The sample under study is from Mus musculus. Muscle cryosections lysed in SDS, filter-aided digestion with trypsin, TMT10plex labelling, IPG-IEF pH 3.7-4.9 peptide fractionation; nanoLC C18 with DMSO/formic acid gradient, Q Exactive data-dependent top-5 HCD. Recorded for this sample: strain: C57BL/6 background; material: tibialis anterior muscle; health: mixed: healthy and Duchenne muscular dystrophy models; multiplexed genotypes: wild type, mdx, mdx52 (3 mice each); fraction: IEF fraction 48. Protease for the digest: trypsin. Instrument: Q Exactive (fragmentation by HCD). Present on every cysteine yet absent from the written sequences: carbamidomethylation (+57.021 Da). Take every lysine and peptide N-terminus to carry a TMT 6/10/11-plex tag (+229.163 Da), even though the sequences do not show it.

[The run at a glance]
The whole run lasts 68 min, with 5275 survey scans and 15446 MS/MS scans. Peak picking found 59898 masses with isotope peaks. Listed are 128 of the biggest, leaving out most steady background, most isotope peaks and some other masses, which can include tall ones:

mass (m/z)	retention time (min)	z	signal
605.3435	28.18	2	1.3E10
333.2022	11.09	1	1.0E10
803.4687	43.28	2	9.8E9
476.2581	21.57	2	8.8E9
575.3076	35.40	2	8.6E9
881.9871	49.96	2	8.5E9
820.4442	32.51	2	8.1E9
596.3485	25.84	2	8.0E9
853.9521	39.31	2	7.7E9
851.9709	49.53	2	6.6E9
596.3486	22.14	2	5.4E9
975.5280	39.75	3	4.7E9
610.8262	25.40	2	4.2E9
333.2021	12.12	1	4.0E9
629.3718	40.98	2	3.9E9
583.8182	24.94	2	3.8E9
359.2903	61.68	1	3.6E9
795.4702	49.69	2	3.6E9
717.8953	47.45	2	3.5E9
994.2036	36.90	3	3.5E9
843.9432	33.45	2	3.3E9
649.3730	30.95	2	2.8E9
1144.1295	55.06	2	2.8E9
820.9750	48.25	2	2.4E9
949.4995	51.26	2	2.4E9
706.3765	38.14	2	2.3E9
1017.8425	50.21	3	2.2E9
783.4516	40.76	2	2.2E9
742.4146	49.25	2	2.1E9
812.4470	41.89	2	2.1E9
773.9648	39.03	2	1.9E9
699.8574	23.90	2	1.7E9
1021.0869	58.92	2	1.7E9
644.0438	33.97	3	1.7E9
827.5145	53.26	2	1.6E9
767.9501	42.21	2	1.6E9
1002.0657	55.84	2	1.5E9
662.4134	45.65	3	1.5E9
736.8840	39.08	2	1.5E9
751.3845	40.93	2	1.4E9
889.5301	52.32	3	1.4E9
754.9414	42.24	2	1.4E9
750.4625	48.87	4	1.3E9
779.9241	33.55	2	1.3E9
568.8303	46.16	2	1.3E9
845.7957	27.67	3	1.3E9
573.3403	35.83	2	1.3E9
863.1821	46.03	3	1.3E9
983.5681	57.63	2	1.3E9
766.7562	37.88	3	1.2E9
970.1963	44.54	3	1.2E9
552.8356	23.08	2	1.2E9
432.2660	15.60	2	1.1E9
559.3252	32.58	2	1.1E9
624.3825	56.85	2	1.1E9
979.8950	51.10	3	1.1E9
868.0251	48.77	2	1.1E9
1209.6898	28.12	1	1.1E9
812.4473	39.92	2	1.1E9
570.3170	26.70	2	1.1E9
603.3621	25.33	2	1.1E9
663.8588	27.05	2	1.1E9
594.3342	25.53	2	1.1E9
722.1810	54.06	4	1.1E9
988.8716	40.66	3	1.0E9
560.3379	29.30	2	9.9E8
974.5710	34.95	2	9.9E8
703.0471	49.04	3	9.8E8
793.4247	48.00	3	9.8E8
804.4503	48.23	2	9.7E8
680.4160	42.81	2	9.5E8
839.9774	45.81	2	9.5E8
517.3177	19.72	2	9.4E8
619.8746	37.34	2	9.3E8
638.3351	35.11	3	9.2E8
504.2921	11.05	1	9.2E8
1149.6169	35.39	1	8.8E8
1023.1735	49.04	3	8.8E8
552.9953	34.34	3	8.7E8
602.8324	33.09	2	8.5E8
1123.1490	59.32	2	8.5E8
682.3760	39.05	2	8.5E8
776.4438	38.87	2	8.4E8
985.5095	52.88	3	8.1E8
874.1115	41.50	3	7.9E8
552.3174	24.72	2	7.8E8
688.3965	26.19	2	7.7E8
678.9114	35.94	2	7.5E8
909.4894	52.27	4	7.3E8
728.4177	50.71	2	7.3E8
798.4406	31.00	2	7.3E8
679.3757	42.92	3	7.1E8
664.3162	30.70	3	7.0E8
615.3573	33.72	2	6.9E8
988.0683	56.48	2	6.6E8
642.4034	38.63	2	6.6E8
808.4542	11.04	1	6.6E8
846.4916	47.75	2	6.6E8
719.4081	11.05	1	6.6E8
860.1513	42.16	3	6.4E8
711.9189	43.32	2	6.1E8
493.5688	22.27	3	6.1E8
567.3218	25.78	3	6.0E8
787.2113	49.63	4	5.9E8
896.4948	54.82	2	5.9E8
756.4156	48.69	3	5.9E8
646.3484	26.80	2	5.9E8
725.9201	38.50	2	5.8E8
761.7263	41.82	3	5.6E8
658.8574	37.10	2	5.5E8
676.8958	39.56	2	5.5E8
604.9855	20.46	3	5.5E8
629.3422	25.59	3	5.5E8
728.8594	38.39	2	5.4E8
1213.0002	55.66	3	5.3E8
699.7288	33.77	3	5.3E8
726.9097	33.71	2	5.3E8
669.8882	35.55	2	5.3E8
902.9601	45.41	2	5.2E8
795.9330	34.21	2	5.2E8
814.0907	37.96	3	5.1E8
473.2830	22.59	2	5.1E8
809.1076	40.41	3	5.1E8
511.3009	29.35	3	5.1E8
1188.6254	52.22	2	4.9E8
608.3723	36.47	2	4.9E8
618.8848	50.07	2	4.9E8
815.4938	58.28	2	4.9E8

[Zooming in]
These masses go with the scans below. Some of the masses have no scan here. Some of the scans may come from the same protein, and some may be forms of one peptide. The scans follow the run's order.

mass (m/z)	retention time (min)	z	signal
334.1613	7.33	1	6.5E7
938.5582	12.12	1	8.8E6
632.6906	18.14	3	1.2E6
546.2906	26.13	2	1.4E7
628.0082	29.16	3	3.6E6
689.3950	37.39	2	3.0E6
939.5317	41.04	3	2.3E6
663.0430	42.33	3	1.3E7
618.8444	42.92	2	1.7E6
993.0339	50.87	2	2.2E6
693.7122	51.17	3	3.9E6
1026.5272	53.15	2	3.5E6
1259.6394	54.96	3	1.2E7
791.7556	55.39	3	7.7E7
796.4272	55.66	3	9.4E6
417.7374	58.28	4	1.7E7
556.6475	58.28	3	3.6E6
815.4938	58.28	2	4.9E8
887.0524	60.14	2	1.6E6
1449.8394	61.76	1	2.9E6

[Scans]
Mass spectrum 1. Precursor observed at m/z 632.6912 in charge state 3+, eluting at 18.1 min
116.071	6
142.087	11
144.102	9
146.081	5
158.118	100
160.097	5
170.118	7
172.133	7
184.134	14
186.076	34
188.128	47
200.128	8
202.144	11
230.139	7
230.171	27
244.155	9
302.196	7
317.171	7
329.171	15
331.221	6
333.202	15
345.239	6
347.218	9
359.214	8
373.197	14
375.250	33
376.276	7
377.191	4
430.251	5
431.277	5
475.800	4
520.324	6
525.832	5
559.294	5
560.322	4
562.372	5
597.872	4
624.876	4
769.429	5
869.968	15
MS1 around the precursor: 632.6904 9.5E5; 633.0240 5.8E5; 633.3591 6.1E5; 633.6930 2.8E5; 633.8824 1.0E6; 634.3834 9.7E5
Ion assignments: y1 +K 376.276; y5 2+ 525.832; y10 2+ 769.429; b1 +E 359.214; b2 +A 430.251; b3 +E 559.294; a1 331.221; intact tag 230.171
Possible sequences:
1. EAEASESTEKK (prob. 90%)
From: Nucleolar complex protein 3 homolog (Noc3l, Q8VI84)

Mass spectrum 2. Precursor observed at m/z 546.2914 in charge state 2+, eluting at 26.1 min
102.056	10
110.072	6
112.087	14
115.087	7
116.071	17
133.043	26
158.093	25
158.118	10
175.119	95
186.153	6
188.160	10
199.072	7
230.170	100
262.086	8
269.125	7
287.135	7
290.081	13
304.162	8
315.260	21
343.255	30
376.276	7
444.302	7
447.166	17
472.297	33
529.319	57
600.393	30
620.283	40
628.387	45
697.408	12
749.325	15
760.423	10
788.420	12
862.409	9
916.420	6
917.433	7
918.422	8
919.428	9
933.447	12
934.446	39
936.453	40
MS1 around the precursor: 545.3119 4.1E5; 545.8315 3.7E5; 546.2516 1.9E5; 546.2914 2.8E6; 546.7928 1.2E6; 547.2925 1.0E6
Ion assignments: y1 +R 175.119; y2 +E 304.162; y5 +GVC 620.283; y6 +E 749.325; b1 +L 343.255; b2 +E 472.297; b3 +G 529.319; b4 +V 628.387; b5 +C 788.420; y1-NH3 158.093; y2-NH3 287.135; y3-NH3 447.166; a1 315.260; a2 444.302; a4 600.393; a5 760.423; int. CE-CO 262.086; int. CE 290.081; imm(E) 102.056; imm(R-NH3) 112.087; imm(C(cam)) 133.043; intact tag 230.170
Possible sequences:
1. LEGVCER (prob. 99%)
From: EMILIN-1 (Emilin1, Q99K41)

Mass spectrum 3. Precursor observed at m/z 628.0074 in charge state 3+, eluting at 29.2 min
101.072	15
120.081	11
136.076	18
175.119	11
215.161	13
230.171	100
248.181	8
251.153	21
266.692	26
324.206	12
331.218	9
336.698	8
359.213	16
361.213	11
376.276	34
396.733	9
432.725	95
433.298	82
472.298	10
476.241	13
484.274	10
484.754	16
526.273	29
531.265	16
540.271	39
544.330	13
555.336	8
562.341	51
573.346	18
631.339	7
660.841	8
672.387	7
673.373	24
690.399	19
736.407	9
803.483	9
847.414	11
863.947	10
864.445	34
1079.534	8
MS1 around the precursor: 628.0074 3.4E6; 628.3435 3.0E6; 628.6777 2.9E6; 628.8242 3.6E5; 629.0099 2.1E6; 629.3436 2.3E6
Ion assignments: y1 +K 376.276; y2 +G 433.298; y3 +E 562.341; y4 +Q 690.399; y5 +L 803.483; b2 2+ +RD 251.153; b5 +FTD 864.445; b5 2+ 432.725; b6 2+ +S 476.241; b7 +Q 1079.534; b7 2+ 540.271; b9 2+ +LQ 660.841; y3-H2O 544.330; y4-H2O 672.387; y4-NH3 673.373; y4-H2O 2+ 336.698; b2-NH3 484.274; b3-NH3 631.339; b5-NH3 847.414; b7-H2O 2+ 531.265; imm(Q) 101.072; imm(F) 120.081; intact tag 230.171
Possible sequences:
1. RDFTDSQLQEGK (prob. 99%)
From: Transgelin (Tagln, P37804)

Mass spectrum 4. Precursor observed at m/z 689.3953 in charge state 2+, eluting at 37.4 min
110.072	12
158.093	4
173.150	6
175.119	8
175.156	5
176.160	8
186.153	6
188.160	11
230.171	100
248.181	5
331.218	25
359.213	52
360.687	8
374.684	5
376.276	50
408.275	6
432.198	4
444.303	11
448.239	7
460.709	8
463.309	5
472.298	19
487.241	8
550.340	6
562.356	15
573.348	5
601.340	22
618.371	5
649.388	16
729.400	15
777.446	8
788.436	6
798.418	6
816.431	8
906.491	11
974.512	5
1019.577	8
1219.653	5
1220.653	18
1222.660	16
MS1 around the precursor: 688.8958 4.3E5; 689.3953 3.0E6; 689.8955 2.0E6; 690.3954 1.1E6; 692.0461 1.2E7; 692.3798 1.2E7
Ion assignments: y1 +K 376.276; y2 +W 562.356; y3 +S 649.388; y4 +Q 777.446; y5 +E 906.491; y6 +I 1019.577; b1 +E 359.213; b2 +I 472.298; b3 +E 601.340; b4 +Q 729.400; b5 +S 816.431; b5-H2O 798.418; a1 331.218; a2 444.303; a3 573.348; a5 788.436; intact tag 230.171
Possible sequences:
1. EIEQSWK (prob. 99%)
From: Alpha-protein kinase 3 (Alpk3, Q924C5)

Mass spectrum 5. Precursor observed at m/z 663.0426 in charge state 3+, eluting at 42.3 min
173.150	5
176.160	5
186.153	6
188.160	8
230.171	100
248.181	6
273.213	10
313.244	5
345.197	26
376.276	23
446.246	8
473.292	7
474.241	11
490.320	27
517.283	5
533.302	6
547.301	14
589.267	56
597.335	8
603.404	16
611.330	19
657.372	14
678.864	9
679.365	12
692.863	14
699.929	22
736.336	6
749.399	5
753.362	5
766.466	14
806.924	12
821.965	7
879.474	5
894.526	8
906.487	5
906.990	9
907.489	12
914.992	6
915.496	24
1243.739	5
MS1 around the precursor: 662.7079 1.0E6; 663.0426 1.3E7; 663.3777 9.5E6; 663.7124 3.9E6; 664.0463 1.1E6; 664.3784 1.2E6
Ion assignments: y1 +K 376.276; y2 +N 490.320; y3 +I 603.404; y4 +Y 766.466; y5 +Q 894.526; y7 2+ +FK 699.929; y9 2+ +ED 821.965; b1 +D 345.197; b2 +E 474.241; b3 +D 589.267; b4 +F 736.336; b5 2+ +K 547.301; b6 2+ +Q 611.330; b7 2+ +Y 692.863; b8 2+ +I 749.399; y2-NH3 473.292; a2 446.246; precursor-NH3 3+ 657.372; intact tag 230.171
Possible sequences:
1. DEDFKQYINK (prob. 99%)
From: Bifunctional glutamate/proline--tRNA ligase (Eprs1, Q8CGC7)

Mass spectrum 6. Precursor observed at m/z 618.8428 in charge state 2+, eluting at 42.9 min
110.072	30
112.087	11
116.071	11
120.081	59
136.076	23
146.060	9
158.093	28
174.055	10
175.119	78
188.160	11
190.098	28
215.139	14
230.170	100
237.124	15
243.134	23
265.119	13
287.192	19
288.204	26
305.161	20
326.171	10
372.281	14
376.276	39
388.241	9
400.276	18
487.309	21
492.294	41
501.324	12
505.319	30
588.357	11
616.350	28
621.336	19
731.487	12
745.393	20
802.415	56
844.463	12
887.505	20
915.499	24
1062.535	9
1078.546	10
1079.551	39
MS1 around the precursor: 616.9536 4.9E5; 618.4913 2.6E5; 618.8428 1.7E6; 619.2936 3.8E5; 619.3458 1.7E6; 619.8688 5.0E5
Ion assignments: y1 +R 175.119; y4 +GLF 492.294; y5 +E 621.336; b1 +G 287.192; b2 +L 400.276; b3 +S 487.309; b4 +E 616.350; b5 +E 745.393; b6 +G 802.415; b7 +L 915.499; y1-NH3 158.093; y2-NH3 305.161; a2 372.281; a4 588.357; a7 887.505; imm(R-NH3) 112.087; imm(F) 120.081; intact tag 230.170
Possible sequences:
1. GLSEEGLFR (prob. 99%)
From: Rho GTPase-activating protein 22 (Arhgap22, Q8BL80)

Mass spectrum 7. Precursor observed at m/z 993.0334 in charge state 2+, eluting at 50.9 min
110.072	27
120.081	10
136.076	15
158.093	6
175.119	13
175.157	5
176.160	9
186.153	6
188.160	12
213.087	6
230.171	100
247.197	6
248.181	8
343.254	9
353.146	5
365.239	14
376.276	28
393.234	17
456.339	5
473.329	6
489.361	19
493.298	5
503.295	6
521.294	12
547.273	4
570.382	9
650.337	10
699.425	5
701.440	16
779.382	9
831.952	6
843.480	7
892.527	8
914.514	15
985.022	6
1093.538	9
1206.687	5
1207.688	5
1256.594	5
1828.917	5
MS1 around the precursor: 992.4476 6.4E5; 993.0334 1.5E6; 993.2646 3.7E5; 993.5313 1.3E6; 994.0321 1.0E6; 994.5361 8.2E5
Ion assignments: y1 +R 175.119; y5 503.295; y7 2+ +LL 365.239; y8 +Y 892.527; y11 +SQV 1206.687; b1 +Y 393.234; b2 +Q 521.294; b3 +E 650.337; b4 +E 779.382; b7 +SQV 1093.538; b8 +Y 1256.594; y1-NH3 158.093; a2 493.298; imm(Y) 136.076; intact tag 230.171; y11 13C 1207.688
Possible sequences:
1. YQEESQVYLLGTGLR (prob. 99%)
From: Lymphocyte cytosolic protein 2 (Lcp2, Q60787)
Probably co-isolated: LLQDSGAPDGTLNIIHGQHDAVNFICDHPDIK (4+, m/z 993.02): y1 376.276; b2 456.339; y2 489.361; b4 699.425; y4 701.440; b6 843.480; b7 914.514

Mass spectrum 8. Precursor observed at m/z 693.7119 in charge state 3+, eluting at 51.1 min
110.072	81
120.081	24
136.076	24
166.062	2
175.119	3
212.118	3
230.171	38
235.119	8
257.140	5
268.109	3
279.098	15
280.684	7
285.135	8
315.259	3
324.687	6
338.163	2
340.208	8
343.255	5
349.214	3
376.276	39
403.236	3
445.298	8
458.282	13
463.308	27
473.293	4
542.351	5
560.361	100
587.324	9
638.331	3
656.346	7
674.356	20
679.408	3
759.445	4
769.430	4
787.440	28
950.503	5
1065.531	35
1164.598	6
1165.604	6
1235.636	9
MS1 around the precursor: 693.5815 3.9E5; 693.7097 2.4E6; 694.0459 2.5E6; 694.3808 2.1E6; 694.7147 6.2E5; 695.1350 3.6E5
Ion assignments: y1 +K 376.276; y2 +S 463.308; y3 +P 560.361; y3 2+ 280.684; y4 2+ +H 349.214; b1 +L 343.255; b2 +D 458.282; b3 +E 587.324; b4 +S 674.356; b5 +I 787.440; b6 +Y 950.503; b7 +D 1065.531; b8 +V 1164.598; b9 +A 1235.636; y2-H2O 445.298; y3-H2O 542.351; y4-H2O 679.408; y4-H2O 2+ 340.208; y9-NH3 2+ 638.331; b4-H2O 656.346; b5-H2O 769.430; a1 315.259; a5 759.445; int. HP 235.119; int. FH-CO 257.140; int. YD 279.098; int. FH 285.135; imm(H) 110.072; imm(F) 120.081; imm(Y) 136.076; intact tag 230.171; b8 13C 1165.604
Possible sequences:
1. LDESIYDVAFHPSK (prob. 99%)
From: Striatin-3 (Strn3, Q9ERG2)

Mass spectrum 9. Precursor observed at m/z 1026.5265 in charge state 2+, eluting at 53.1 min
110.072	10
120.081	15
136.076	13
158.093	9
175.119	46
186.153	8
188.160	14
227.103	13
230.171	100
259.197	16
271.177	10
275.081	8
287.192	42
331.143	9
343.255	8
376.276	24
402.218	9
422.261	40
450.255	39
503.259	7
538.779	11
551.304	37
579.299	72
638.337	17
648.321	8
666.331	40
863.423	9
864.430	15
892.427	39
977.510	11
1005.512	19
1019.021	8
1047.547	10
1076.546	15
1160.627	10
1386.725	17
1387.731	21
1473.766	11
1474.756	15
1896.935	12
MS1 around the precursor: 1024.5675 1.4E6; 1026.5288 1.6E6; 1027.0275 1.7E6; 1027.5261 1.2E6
Ion assignments: y1 +R 175.119; y7 863.423; y9 +AL 1047.547; y10 +I 1160.627; y12 +PE 1386.725; y13 +S 1473.766; b1 +G 287.192; b2 +Y 450.255; b3 +E 579.299; b4 +S 666.331; b6 +PE 892.427; b7 +I 1005.512; b8 +A 1076.546; y1-NH3 158.093; y2-NH3 271.177; y3-NH3 402.218; b4-H2O 648.321; a1 259.197; a2 422.261; a3 551.304; a4 638.337; a6 864.430; a7 977.510; int. PE 227.103; int. NC 275.081; int. CGI 331.143; imm(Y) 136.076; intact tag 230.171; y12 13C 1387.731
Possible sequences:
1. GYESPEIALNCGIMLR (prob. 99%)
From: Calcium-binding protein 39 (Cab39, Q06138)

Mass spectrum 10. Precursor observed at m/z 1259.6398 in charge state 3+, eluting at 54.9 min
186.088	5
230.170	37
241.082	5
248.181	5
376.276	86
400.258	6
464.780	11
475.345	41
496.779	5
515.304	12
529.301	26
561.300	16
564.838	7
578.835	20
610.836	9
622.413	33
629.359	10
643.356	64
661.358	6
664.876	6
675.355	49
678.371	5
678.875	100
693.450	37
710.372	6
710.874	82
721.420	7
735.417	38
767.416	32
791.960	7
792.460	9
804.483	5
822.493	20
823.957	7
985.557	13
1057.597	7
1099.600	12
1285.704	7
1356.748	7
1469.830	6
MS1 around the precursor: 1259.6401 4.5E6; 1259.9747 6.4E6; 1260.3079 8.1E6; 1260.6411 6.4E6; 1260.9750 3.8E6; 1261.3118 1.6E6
Ion assignments: y1 +K 376.276; y2 +V 475.345; y3 +F 622.413; y4 +A 693.450; y5 +E 822.493; y6 +Y 985.557; y7 +N 1099.600; b4 2+ 496.779; b5 2+ +E 561.300; b6 2+ +V 610.836; b7 2+ +E 675.355; b8 2+ +A 710.874; b9 2+ +L 767.416; b10 2+ +L 823.957; y5-H2O 804.483; b5-CH4SO 1057.597; b7-CH4SO 1285.704; b8-CH4SO 1356.748; b9-CH4SO 1469.830; int. GQ 186.088; intact tag 230.170
Possible sequences:
1. M(ox)KEEEVEALLAGQEDSNGCINYEAFVK (prob. 99%)
From: Myosin light chain 1/3, skeletal muscle isoform (Myl1, P05977)

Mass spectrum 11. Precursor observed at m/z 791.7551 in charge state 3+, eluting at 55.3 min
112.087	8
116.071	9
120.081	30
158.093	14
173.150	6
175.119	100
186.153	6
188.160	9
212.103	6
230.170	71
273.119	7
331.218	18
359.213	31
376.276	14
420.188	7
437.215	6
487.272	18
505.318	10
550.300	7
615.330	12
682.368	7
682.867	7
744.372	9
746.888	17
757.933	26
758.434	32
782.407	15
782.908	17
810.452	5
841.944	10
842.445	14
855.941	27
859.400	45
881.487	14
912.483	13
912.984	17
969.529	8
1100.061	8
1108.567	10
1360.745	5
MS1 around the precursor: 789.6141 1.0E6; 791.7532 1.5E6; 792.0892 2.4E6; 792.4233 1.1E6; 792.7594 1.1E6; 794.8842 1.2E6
Ion assignments: y1 +R 175.119; y3 +FD 437.215; y4 +L 550.300; y6 +FL 810.452; y7 +A 881.487; y10 2+ +FKE 757.933; b1 +E 359.213; b2 +Q 487.272; b3 +Q 615.330; b4 +E 744.372; b5 +D 859.400; b7 2+ +FK 682.368; b8 2+ +E 746.888; b9 2+ +A 782.407; b10 2+ +F 855.941; b11 2+ +L 912.483; y1-NH3 158.093; y2-NH3 273.119; y3-NH3 420.188; a1 331.218; imm(R-NH3) 112.087; imm(F) 120.081; intact tag 230.170; b7 2+ 13C 682.867; y10 2+ 13C 758.434; b9 2+ 13C 782.908; b11 2+ 13C 912.984
Possible sequences:
1. EQQEDFKEAFLLFDR (prob. 99%)
From: Myosin light chain 1/3, skeletal muscle isoform (Myl1, P05977)

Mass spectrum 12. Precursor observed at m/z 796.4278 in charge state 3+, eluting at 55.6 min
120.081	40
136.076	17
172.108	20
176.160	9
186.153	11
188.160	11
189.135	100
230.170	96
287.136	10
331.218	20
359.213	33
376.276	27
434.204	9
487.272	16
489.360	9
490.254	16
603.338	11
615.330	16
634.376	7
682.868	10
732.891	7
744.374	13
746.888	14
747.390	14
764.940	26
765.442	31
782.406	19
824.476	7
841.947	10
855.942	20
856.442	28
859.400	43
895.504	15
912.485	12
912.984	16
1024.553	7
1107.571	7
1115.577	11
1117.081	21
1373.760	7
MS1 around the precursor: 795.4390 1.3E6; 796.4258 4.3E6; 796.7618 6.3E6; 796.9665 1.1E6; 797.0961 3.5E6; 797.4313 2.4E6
Relative to scan 11, the neutral mass is about 14.02 Da heavier. Shared peaks include that scan's b2, b3, b4, b5, b8 2+, b9 2+, b10 2+ and b11 2+. Moved by the same mass, divided by the ion's charge: scan 11's y1 to 189.135, y7 to 895.504, y10 2+ to 764.940.
Ion assignments: y1 +R(me) 189.135; y7 895.504; y8 +E 1024.553; y10 2+ +FK 764.940; b1 +E 359.213; b2 +Q 487.272; b3 +Q 615.330; b4 +E 744.374; b5 +D 859.400; b8 2+ +FKE 746.888; b9 2+ +A 782.406; b10 2+ +F 855.942; b11 2+ +L 912.485; y1-NH3 172.108; y2-NH3 287.136; y3-NH3 434.204; a1 331.218; int. FKE 634.376; imm(F) 120.081; intact tag 230.170; b8 2+ 13C 747.390; y10 2+ 13C 765.442; b10 2+ 13C 856.442; b11 2+ 13C 912.984
Possible sequences:
1. EQQEDFKEAFLLFDR(me) (prob. 90%)
From: Myosin light chain 1/3, skeletal muscle isoform (Myl1, P05977)

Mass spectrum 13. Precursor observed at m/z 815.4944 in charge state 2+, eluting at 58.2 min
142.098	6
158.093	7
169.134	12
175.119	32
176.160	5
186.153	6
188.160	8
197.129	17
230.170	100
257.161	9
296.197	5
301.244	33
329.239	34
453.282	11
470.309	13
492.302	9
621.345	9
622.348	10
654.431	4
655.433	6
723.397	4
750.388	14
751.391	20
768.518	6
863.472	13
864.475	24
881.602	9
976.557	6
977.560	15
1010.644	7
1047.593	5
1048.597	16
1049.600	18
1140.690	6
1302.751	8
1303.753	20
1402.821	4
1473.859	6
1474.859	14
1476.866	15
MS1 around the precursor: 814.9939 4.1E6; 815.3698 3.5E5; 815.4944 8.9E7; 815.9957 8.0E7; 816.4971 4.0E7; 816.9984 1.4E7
Ion assignments: y1 +R 175.119; y4 +PVV 470.309; y6 +AI 654.431; b1 +V 329.239; b2 +Y 492.302; b3 +E 621.345; b4 +E 750.388; b5 +L 863.472; b6 +L 976.557; b7 +A 1047.593; y1-NH3 158.093; y2-NH3 257.161; y4-NH3 453.282; a1 301.244; int. PVV 296.197; intact tag 230.170
Possible sequences:
1. VYEELLAIPVVR (prob. 99%)
From: Bifunctional glutamate/proline--tRNA ligase (Eprs1, Q8CGC7)

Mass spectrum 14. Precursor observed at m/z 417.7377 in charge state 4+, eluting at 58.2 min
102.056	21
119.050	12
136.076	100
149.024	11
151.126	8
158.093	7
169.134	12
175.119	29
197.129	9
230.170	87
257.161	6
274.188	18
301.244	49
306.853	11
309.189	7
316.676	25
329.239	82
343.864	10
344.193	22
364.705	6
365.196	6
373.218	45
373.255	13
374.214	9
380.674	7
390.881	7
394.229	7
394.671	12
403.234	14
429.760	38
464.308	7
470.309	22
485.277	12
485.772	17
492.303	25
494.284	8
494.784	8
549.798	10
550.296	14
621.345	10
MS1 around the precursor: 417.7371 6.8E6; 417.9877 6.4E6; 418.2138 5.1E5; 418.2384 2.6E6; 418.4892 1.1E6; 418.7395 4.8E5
Ion assignments: none
Possible sequences: no reliable match

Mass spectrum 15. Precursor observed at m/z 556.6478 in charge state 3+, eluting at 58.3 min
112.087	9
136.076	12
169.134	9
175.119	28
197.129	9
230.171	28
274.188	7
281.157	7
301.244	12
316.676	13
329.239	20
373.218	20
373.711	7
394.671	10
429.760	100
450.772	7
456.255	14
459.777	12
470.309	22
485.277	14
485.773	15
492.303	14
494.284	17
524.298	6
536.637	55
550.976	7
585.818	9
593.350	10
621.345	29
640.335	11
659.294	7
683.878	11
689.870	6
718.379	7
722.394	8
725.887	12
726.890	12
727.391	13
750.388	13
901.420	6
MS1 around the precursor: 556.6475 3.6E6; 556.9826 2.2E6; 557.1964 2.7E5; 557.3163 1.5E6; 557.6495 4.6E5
Ion assignments: none
Possible sequences: unidentified

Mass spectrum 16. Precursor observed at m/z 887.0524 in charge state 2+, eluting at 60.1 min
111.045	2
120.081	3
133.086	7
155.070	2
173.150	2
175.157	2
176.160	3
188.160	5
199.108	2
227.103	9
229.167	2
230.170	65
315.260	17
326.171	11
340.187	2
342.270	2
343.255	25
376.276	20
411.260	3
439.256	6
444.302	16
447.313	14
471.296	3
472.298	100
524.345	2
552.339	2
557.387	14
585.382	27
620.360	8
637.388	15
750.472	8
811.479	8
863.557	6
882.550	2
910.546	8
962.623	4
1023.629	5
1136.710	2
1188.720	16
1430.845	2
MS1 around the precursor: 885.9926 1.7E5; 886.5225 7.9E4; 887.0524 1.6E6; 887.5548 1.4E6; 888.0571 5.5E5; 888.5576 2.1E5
Ion assignments: y1 +K 376.276; y2 +A 447.313; y3 +W(kyn) 637.388; y4 +L 750.472; y5 +L 863.557; y6 +V 962.623; y8 +PE 1188.720; y10 +EI 1430.845; b1 +I 343.255; b2 +E 472.298; b3 +I 585.382; b5 +PE 811.479; b6 +V 910.546; b7 +L 1023.629; b8 +L 1136.710; y3-NH3 620.360; a1 315.260; a2 444.302; a3 557.387; a6 882.550; int. PE-CO 199.108; int. PE 227.103; int. PEV 326.171; int. EIP 340.187; int. IPEV 439.256; int. PEVLL 552.339; intact tag 230.170
Possible sequences:
1. IEIPEVLLW(kyn)AK (prob. 90%)
From: CRK SH3-binding GNRP (Rapgef1, Q3UHC1)

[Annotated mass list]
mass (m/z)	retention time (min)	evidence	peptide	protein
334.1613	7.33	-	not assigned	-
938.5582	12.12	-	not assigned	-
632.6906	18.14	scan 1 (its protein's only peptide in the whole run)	EAEASESTEKK	Noc3l (rests on one peptide)
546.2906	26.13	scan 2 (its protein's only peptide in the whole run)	LEGVCER	Emilin1 (rests on one peptide)
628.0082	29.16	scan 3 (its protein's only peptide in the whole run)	RDFTDSQLQEGK	Tagln (rests on one peptide)
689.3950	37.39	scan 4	EIEQSWK	Alpk3
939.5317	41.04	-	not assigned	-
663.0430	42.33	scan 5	DEDFKQYINK	Eprs1
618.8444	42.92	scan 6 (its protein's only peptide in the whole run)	GLSEEGLFR	Arhgap22 (rests on one peptide)
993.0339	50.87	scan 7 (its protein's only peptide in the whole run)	YQEESQVYLLGTGLR	Lcp2 (rests on one peptide)
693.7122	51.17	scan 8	LDESIYDVAFHPSK	Strn3
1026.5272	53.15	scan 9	GYESPEIALNCGIMLR	Cab39
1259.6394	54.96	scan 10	M(ox)KEEEVEALLAGQEDSNGCINYEAFVK	Myl1
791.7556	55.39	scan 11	EQQEDFKEAFLLFDR	Myl1
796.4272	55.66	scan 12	EQQEDFKEAFLLFDR(me)	Myl1
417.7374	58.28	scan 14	not assigned	-
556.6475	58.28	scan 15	not assigned	-
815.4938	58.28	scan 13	VYEELLAIPVVR	Eprs1
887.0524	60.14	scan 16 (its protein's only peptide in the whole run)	IEIPEVLLW(kyn)AK	Rapgef1 (rests on one peptide)
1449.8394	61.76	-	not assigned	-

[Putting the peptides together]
- Scans 5 and 13: 2 peptides of Bifunctional glutamate/proline--tRNA ligase (Eprs1, Q8CGC7). These scans cover residues 638-647 and 1196-1207 of its 1512 residues.
- Scans 10, 11 and 12: 2 peptides of Myosin light chain 1/3, skeletal muscle isoform (Myl1, P05977). These scans cover residues 44-58 and 157-183 of its 188 residues.